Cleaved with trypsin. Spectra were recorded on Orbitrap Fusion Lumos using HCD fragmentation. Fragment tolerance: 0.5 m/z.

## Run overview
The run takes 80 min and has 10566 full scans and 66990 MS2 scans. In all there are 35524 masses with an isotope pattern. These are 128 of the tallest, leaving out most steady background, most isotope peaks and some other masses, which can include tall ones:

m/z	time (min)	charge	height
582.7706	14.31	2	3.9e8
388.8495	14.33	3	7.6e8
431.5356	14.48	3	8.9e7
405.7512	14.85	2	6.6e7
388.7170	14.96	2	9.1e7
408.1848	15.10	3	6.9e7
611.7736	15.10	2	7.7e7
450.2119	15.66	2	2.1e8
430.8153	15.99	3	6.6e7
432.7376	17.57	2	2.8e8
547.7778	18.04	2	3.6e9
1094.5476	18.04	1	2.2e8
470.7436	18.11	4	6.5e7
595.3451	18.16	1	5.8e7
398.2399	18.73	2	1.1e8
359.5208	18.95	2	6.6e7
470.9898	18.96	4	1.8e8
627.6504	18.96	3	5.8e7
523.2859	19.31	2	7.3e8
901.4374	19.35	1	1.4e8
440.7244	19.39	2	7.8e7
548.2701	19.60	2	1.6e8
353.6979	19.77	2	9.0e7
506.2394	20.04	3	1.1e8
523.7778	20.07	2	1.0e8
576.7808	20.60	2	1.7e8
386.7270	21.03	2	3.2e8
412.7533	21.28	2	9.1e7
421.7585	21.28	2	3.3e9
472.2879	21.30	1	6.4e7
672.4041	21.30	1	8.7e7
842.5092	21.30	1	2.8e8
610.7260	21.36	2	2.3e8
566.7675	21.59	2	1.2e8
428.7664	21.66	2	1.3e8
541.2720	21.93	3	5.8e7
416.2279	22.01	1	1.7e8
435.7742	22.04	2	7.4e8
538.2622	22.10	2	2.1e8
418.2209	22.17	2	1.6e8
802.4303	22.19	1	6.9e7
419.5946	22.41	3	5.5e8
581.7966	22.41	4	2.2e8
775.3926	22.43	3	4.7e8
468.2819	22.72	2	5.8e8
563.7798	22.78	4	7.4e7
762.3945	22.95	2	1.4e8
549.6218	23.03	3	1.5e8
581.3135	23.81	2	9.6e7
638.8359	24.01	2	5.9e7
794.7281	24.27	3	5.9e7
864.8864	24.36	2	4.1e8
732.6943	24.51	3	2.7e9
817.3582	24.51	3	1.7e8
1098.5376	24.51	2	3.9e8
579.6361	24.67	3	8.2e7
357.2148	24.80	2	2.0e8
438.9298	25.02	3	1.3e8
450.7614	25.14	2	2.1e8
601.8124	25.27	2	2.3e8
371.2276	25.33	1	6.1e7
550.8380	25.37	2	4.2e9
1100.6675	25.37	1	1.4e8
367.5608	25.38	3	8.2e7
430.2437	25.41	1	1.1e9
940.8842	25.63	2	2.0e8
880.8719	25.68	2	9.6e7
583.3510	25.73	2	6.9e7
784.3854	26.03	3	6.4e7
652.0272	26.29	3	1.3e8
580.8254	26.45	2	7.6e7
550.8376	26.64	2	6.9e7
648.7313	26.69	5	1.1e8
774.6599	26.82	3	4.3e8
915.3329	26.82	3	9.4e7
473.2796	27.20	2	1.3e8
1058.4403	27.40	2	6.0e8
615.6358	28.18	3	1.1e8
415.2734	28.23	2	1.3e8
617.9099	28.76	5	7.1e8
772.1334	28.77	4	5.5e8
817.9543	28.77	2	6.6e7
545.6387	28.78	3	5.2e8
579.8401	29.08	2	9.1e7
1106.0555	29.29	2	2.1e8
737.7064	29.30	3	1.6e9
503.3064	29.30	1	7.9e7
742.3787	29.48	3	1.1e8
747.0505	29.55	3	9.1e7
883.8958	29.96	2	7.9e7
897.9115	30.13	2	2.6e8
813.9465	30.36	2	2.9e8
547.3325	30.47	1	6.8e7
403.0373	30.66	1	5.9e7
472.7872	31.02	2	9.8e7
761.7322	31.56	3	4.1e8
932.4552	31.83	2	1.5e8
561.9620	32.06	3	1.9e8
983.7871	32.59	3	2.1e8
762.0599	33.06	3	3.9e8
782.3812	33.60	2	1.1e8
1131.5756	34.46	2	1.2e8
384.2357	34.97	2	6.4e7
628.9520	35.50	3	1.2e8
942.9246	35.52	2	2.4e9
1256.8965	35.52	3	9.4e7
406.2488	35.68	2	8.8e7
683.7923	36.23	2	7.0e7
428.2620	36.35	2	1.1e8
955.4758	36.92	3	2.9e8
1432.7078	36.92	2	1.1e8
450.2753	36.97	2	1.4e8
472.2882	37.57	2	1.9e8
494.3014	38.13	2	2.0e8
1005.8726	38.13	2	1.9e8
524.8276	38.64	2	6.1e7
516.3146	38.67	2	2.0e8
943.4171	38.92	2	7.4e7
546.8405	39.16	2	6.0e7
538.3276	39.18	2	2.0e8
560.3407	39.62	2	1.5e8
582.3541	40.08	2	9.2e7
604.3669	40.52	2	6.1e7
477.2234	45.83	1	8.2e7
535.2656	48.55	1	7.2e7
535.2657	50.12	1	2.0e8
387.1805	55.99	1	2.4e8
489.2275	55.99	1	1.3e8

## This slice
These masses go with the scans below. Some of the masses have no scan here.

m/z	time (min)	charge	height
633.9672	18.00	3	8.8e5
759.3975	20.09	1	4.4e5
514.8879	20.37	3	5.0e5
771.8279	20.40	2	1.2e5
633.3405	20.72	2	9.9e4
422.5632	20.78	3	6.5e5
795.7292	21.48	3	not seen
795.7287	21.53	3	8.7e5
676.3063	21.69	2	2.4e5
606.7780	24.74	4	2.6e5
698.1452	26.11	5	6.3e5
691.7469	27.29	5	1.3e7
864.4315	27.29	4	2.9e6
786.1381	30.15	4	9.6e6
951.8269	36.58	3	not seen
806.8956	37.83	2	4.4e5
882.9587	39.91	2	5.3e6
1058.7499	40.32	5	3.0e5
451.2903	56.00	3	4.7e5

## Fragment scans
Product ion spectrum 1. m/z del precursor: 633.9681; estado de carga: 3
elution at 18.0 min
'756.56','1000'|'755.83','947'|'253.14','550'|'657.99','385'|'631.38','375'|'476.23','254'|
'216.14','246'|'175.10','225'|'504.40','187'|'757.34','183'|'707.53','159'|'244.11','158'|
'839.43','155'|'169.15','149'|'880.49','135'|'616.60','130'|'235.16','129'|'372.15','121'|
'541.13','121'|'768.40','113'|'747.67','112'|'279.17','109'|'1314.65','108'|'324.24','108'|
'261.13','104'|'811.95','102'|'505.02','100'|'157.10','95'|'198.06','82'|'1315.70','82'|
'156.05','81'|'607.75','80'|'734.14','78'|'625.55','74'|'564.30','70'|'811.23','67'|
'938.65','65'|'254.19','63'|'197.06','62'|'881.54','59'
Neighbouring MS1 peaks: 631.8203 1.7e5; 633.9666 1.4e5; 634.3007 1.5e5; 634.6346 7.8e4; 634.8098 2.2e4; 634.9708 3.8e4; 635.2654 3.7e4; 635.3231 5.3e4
Rank 1: SSSQPVTC(cm)NVAHPATNTK
Est. probability: 99%
Marked peaks:
b2-H2O: 157.10
b2: 175.10
b3-H2O: 244.11
b4-H2O: 372.15
y14(3+): 504.40
y11(2+): 607.75
y6: 631.38
y12(2+): 657.99
y13(2+): 707.53
y14(2+): 755.83
y7: 768.40
y8: 839.43
y9: 938.65
y12: 1314.65
y12 13C: 1315.70

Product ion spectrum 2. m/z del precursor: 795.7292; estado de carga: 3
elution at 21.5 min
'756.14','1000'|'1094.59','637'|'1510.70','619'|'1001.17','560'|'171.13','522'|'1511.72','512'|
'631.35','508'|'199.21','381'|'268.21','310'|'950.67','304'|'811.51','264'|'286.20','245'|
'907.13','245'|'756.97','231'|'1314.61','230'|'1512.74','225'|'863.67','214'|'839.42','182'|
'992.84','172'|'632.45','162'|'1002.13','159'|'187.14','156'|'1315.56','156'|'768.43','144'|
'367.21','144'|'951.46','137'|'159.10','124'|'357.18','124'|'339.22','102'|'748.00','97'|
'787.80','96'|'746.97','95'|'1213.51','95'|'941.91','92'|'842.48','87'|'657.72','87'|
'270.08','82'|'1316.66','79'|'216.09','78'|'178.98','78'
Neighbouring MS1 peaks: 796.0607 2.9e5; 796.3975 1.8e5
Relative to scan 1, the neutral mass is about 485.28 Da heavier. Shared peaks include that scan's y6, y7, y8, y12, y12(2+) and y14(2+). Shifted by that mass, divided by the ion's charge: that scan's y13(2+) to 950.67 (y18(2+) here).
Rank 1: VVSVTSSSQPVTC(cm)NVAHPATNTK
Est. probability: 99%
Marked peaks:
a2: 171.13
b2: 199.21
b3: 286.20
a4: 357.18
b4-H2O: 367.21
y6: 631.35
y6 13C: 632.45
y12(2+): 657.72
y14-H2O(2+): 746.97
y14(2+): 756.14
y7: 768.43
y8: 839.42
y16(2+): 863.67
y17(2+): 907.13
y18-NH3(2+) or y18-H2O(2+): 941.91
y18(2+): 950.67
y19(2+): 1001.17
y11: 1213.51
y12: 1314.61
y12 13C: 1315.56
y14: 1510.70
y14 13C: 1511.72

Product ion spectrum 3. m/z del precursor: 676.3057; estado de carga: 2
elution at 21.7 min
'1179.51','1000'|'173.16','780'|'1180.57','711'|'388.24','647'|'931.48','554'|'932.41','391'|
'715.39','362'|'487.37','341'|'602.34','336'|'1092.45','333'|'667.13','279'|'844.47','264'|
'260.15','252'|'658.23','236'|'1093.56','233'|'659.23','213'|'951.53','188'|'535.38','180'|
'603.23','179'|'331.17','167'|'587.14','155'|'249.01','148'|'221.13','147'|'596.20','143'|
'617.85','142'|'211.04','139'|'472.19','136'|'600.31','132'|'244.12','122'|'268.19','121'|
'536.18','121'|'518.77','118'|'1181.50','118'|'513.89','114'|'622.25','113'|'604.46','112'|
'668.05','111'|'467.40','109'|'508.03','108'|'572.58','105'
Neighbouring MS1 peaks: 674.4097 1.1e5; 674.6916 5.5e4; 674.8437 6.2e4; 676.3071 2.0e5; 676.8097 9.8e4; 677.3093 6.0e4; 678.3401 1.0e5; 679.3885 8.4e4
Rank 1: TASC(cm)SELDVGPSK
Est. probability: 99%
Marked peaks:
b2: 173.16
b3: 260.15
y3: 331.17
y4: 388.24
y5: 487.37
y6: 602.34
precursor-H2O(2+): 667.13
y7: 715.39
y8: 844.47
y9: 931.48
y9 13C: 932.41
y10: 1092.45
y10 13C: 1093.56
y11: 1179.51
y11 13C: 1180.57

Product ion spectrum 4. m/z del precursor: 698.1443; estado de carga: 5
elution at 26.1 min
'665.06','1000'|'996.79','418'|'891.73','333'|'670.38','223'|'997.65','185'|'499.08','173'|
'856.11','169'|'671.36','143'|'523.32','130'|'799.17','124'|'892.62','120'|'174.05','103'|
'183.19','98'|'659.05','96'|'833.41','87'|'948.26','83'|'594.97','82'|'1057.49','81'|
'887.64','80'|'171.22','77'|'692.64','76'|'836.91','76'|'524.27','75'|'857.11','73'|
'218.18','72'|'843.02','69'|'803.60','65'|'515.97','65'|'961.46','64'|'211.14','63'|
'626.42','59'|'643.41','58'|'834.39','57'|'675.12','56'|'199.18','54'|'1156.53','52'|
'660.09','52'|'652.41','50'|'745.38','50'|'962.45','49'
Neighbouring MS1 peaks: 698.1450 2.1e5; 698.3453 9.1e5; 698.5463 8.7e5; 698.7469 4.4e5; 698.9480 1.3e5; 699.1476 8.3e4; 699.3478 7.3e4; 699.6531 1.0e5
Rank 1: TPPAGVFYQGW(diox)SATPIANGSLGHDIHHPRGDAK
Est. probability: 35%
Other candidates: other - 65%
Marked peaks:
a2: 171.22
b2: 199.18
y2: 218.18
y9(2+): 515.97
b6: 523.32
y17(3+): 594.97
y6: 643.41
b7-H2O: 652.41
y19-H2O(3+) or y19-NH3(3+): 659.05
y19(3+): 665.06
b7: 670.38
y15(2+): 799.17
b8: 833.41
b8 13C: 834.39
y24(3+): 843.02
y16(2+): 856.11
y17(2+): 891.73
y18(2+): 948.26
b9: 961.46
b9 13C: 962.45
y19(2+): 996.79

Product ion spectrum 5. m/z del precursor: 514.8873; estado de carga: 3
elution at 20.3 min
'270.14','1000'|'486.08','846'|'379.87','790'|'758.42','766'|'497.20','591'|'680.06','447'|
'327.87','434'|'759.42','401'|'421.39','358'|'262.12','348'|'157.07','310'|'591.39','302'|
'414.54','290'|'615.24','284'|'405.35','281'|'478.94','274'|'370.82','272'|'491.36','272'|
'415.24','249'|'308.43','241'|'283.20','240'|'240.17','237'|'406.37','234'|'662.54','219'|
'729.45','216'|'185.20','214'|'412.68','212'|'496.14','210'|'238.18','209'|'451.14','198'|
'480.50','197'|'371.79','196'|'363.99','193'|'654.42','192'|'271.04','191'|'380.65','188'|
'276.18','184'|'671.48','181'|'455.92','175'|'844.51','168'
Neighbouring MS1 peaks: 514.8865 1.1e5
Rank 1: SPDC(cm)THDNPLETR
Est. probability: 99%
Marked peaks:
a2 or y1-H2O: 157.07
b2: 185.20
y2: 276.18
y5(2+): 308.43
y8(3+): 327.87
y3: 405.35
b8-H2O(2+): 455.92
y12(3+): 486.08
y8(2+): 491.36
y5: 615.24
y11(2+): 680.06
y6: 729.45
y7: 844.51

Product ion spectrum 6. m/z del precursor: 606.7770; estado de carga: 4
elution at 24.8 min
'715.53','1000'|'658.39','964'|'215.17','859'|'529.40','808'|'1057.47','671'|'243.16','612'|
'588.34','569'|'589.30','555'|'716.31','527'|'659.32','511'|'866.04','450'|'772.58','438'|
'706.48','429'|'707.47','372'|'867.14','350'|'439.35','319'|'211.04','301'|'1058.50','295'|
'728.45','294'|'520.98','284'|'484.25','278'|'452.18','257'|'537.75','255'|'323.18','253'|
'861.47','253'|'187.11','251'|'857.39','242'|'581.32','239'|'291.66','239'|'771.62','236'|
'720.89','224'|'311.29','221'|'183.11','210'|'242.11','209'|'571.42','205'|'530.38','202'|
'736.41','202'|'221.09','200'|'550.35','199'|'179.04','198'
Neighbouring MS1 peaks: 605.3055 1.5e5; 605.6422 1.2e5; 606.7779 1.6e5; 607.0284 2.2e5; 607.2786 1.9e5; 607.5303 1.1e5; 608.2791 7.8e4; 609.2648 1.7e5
Rank 1: LEPSGPISTINPC(cm)PPC(cm)KEC(cm)HK
Est. probability: 90%
Marked peaks:
a2: 215.17
b2: 243.16
y10(3+): 439.35
b5: 484.25
y8(2+): 529.40
b6: 581.32
y10(2+): 658.39
y11(2+): 715.53
y19(3+): 728.45
y14(2+): 866.04
y8: 1057.47
y8 13C: 1058.50

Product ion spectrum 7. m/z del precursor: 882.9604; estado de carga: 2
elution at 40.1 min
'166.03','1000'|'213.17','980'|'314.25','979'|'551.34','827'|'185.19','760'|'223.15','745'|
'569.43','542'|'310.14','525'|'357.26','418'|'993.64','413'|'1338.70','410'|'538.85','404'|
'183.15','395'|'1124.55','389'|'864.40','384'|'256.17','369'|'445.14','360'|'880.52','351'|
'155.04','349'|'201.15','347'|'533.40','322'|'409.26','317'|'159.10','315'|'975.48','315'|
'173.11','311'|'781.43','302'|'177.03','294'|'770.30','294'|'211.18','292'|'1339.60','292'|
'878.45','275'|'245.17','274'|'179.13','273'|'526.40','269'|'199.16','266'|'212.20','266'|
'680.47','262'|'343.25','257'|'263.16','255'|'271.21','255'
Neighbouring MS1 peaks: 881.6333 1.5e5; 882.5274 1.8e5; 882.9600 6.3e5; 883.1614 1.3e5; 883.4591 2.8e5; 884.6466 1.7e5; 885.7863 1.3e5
Rank 1: LVTPTPGLTLTC(cm)TVSGF
Est. probability: 95%
Marked peaks:
y1: 166.03
a2: 185.19
b2: 213.17
y2: 223.15
y3: 310.14
b3: 314.25
y4: 409.26
b9: 880.52
b10: 993.64
b13-H2O: 1338.70
b13-H2O 13C: 1339.60

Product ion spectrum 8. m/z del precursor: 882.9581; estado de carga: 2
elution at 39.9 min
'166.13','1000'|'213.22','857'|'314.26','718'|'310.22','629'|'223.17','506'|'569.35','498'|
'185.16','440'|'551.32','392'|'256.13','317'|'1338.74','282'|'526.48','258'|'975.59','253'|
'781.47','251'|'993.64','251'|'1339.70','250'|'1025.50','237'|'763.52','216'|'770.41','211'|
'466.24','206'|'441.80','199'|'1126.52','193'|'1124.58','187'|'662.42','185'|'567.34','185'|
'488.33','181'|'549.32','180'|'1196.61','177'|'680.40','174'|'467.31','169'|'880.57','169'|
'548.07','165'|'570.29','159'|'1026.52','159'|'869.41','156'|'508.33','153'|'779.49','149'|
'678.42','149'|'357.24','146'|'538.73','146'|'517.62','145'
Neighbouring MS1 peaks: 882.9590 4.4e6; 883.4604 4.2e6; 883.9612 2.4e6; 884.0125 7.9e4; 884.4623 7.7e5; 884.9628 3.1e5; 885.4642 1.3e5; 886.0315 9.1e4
Same precursor as scan 7 and at about the same time. Shared peaks include that scan's b2, b3, b9, b10, y1, y2 and y3.
Rank 1: LVTPTPGLTLTC(cm)TVSGF
Est. probability: 95%
Marked peaks:
y1: 166.13
a2: 185.16
b2: 213.22
y2: 223.17
y3: 310.22
b3: 314.26
b8: 779.49
b9: 880.57
b10-H2O: 975.59
b10: 993.64
b13-H2O: 1338.74
b13-H2O 13C: 1339.70

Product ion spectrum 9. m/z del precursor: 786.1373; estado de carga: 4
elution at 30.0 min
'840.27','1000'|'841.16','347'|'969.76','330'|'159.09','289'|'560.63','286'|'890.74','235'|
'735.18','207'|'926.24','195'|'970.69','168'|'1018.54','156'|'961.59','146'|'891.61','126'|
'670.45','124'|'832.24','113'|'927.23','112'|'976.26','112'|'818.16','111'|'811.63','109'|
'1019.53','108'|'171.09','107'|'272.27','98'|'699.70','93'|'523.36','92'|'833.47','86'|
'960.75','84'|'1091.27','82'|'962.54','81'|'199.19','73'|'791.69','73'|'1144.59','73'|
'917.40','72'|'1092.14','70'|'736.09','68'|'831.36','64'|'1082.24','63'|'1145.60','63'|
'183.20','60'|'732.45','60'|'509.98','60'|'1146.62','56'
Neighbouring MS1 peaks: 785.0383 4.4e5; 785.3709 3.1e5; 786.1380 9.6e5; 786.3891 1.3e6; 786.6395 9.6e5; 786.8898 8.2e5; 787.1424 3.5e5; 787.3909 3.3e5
Rank 1: AVVFETGEAGAASGAGSLPGEVRTQEPAEPQ(deam)K
Est. probability: 50%
Other candidates: other - 50%
Marked peaks:
b2: 171.09
y6: 670.45
y15(2+): 840.27
b10: 961.59
b10 13C: 962.54
y22-H2O(2+): 1082.24
y22(2+): 1091.27

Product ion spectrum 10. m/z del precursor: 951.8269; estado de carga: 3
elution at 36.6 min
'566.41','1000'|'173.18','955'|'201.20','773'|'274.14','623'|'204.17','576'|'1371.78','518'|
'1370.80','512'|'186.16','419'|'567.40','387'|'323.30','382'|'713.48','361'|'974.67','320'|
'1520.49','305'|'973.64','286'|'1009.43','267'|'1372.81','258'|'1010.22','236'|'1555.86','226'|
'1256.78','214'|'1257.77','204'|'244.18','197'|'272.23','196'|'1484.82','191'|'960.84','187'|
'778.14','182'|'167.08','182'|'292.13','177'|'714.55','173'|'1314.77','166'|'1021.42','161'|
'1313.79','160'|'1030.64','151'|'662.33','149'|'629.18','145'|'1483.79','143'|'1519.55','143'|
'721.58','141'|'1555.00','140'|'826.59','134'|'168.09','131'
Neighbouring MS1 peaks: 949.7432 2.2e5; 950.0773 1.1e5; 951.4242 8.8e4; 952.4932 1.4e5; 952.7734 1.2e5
Rank 1: TC(cm)SKPTC(cm)PPPELLGGPSVFIFPPKPK
Est. probability: 99%
Marked peaks:
y2: 244.18
y5: 566.41
y5 13C: 567.40
y11(2+) or b11(2+): 629.18
y6: 713.48
y6 13C: 714.55
y7: 826.59
y18(2+): 960.84
y8: 973.64
y19(2+): 1009.43
y11: 1256.78
y11 13C: 1257.77
y12: 1313.79
y12 13C: 1314.77
y13: 1370.80
y13 13C: 1371.78
b13 or y14: 1483.79

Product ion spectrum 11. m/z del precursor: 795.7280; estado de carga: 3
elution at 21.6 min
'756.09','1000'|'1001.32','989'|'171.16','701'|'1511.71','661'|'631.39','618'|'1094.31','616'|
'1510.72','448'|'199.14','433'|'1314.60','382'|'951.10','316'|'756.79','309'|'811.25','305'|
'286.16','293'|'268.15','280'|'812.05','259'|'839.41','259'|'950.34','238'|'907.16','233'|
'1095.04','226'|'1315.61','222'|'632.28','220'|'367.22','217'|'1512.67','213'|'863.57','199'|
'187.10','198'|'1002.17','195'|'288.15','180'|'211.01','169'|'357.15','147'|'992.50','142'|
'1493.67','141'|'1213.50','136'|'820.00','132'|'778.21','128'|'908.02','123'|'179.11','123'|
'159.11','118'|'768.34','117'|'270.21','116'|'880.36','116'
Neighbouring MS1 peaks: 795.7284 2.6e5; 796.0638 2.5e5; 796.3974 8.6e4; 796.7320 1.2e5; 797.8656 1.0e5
The same precursor as scan 2 and at about the same time. The peaks in common include scan 2's y11, y12, y14, y14(2+), y16(2+), y17(2+), y18(2+) and y19(2+).
Rank 1: VVSVTSSSQPVTC(cm)NVAHPATNTK
Est. probability: 99%
Marked peaks:
a2: 171.16
b2: 199.14
b3-H2O: 268.15
b3: 286.16
a4: 357.15
b4-H2O: 367.22
y6: 631.39
y6 13C: 632.28
y14(2+): 756.09
y7: 768.34
y15(2+): 820.00
y8: 839.41
y16(2+): 863.57
y17(2+): 907.16
y18(2+): 950.34
y19(2+): 1001.32
y21(2+): 1094.31
y11: 1213.50
y12: 1314.60
y12 13C: 1315.61
y14-NH3: 1493.67
y14: 1510.72

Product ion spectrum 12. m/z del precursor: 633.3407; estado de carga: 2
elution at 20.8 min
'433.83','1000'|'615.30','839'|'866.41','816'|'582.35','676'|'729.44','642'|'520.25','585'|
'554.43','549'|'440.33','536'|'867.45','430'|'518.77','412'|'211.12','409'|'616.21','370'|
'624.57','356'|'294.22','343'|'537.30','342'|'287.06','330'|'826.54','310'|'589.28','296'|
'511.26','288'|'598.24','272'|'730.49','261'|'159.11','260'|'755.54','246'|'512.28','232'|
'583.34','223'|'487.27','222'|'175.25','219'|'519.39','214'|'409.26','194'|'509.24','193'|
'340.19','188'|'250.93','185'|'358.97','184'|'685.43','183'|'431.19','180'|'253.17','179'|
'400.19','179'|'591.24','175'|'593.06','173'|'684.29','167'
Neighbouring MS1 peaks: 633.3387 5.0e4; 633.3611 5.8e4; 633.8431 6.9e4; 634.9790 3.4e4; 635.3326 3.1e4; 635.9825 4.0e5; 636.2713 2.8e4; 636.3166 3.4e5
Rank 1: SAAGIHFAAPPAR
Est. probability: 99%
Marked peaks:
b2: 159.11
y1: 175.25
b4: 287.06
b5: 400.19
y8(2+): 433.83
y4: 440.33
y5: 511.26
y10(2+): 518.77
b6: 537.30
y11(2+): 554.43
y6: 582.35
y6 13C: 583.34
precursor-H2O(2+): 624.57
b7: 684.29
y7: 729.44
y7 13C: 730.49
b8: 755.54
b9: 826.54
y8: 866.41
y8 13C: 867.45

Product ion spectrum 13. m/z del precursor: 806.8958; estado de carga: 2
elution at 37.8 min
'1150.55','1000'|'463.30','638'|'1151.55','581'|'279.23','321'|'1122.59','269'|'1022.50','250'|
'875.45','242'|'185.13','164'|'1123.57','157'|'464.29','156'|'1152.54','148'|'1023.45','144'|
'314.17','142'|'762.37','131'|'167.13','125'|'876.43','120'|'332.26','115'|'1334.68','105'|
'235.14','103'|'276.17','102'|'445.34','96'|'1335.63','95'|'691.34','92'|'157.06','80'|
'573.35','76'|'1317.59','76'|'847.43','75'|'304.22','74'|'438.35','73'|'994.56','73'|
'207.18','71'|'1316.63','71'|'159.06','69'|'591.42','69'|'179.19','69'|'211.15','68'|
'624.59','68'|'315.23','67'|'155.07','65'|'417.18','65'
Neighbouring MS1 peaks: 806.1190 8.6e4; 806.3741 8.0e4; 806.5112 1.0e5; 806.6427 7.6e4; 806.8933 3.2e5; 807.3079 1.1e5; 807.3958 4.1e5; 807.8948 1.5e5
Rank 1: FRC(cm)PEALFQPSFL
Est. probability: 50%
Other candidates: FRC(cm)PEAIFQPSFL - 50%
The I/L forms fit the peaks equally well.
Marked peaks for the leading candidate:
a2: 276.17
y2: 279.23
b2: 304.22
b7(2+): 438.35
y4-H2O: 445.34
y4: 463.30
y4 13C: 464.29
y5-H2O: 573.35
y5: 591.42
b10(2+): 624.59
b5: 691.34
b6: 762.37
a7: 847.43
b7: 875.45
b7 13C: 876.43
a8: 994.56
b8: 1022.50
b8 13C: 1023.45
a9: 1122.59
b9: 1150.55
b9 13C: 1151.55
b11-H2O: 1316.63
b11-NH3: 1317.59
b11: 1334.68
b11 13C: 1335.63

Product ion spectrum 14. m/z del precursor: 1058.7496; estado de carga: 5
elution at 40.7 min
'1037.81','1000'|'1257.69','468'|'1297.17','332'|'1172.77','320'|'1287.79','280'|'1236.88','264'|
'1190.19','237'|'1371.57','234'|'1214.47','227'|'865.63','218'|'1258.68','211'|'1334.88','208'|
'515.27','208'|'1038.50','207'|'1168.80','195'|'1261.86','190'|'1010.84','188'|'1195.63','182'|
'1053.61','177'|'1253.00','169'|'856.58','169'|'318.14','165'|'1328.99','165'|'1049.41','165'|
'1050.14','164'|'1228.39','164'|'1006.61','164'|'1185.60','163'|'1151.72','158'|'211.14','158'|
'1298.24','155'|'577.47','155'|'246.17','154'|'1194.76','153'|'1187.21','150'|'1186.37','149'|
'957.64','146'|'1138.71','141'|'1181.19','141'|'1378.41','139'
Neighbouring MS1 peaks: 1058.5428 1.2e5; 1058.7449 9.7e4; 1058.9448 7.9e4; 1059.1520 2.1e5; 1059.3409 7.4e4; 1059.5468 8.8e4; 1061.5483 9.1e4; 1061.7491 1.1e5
Rank 1: unidentified

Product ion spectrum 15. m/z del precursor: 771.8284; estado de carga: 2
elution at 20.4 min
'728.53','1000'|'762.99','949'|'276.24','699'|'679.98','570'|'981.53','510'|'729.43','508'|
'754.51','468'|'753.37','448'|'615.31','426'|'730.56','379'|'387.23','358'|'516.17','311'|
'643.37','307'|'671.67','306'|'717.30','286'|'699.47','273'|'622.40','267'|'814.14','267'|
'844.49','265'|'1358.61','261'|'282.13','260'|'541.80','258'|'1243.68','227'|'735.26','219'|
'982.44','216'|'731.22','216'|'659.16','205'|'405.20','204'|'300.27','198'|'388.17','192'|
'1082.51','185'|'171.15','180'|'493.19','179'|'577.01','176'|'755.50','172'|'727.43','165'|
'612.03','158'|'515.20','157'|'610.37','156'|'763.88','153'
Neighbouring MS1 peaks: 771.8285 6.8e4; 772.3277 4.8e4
Same neutral mass as scan 5, at another charge and at about the same time. Recurring here: scan 5's y2, y3, y5, y6, y7 and y11(2+).
Rank 1: SPDC(cm)THDNPLETR
Est. probability: 99%
Marked peaks:
y2: 276.24
b3-H2O: 282.13
b3: 300.27
y3-H2O: 387.23
y3: 405.20
y9(2+): 541.80
y5: 615.31
y10(2+): 622.40
y11(2+): 679.98
y12(2+): 728.53
y6: 729.43
precursor-H2O(2+): 762.99
y7: 844.49
y8: 981.53
y8 13C: 982.44
y9: 1082.51
y10: 1243.68
y11: 1358.61

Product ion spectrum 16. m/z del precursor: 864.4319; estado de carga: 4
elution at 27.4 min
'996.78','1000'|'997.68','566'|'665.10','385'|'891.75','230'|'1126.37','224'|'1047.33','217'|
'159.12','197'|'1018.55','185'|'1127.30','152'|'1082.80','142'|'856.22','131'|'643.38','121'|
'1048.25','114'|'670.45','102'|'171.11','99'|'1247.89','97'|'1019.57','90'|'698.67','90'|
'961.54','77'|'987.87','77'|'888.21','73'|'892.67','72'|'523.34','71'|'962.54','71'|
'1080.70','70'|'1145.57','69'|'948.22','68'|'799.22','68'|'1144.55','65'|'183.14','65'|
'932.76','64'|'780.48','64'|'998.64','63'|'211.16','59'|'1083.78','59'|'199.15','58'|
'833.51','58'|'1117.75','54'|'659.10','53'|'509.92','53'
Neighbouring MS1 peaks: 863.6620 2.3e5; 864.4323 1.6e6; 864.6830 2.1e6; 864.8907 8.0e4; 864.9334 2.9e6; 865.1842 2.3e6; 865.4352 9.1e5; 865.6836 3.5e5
Rank 1: TPPAGVFYQGWSATPIANGSLGHDIHHPRGDAK
Est. probability: 99%
Marked peaks:
immonium W: 159.12
a2: 171.11
b2: 199.15
b10(2+): 509.92
b6: 523.34
y6: 643.38
y19(3+): 665.10
b7 or y12(2+): 670.45
y20(3+): 698.67
y7: 780.48
y15(2+): 799.22
b8: 833.51
y16(2+): 856.22
y17(2+): 891.75
y18(2+): 948.22
b9: 961.54
y19(2+): 996.78
b10: 1018.55
b10 13C: 1019.57
y20(2+): 1047.33
y21(2+): 1082.80
y22(2+): 1126.37
y10: 1145.57
y24(2+): 1247.89

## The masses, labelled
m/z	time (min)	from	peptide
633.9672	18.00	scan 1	SSSQPVTC(cm)NVAHPATNTK
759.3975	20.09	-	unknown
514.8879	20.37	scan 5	SPDC(cm)THDNPLETR
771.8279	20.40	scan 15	SPDC(cm)THDNPLETR
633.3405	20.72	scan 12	SAAGIHFAAPPAR
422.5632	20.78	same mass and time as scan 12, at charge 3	SAAGIHFAAPPAR
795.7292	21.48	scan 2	VVSVTSSSQPVTC(cm)NVAHPATNTK
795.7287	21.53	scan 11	VVSVTSSSQPVTC(cm)NVAHPATNTK
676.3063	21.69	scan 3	TASC(cm)SELDVGPSK
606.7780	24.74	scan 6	LEPSGPISTINPC(cm)PPC(cm)KEC(cm)HK
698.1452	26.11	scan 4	TPPAGVFYQGW(diox)SATPIANGSLGHDIHHPRGDAK (only a guess)
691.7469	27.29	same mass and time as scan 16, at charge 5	TPPAGVFYQGWSATPIANGSLGHDIHHPRGDAK
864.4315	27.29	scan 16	TPPAGVFYQGWSATPIANGSLGHDIHHPRGDAK
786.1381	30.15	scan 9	AVVFETGEAGAASGAGSLPGEVRTQEPAEPQ(deam)K (uncertain)
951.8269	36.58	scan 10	TC(cm)SKPTC(cm)PPPELLGGPSVFIFPPKPK
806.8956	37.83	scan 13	FRC(cm)PEALFQPSFL (I or L uncertain)
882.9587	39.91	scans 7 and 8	LVTPTPGLTLTC(cm)TVSGF
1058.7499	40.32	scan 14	unknown
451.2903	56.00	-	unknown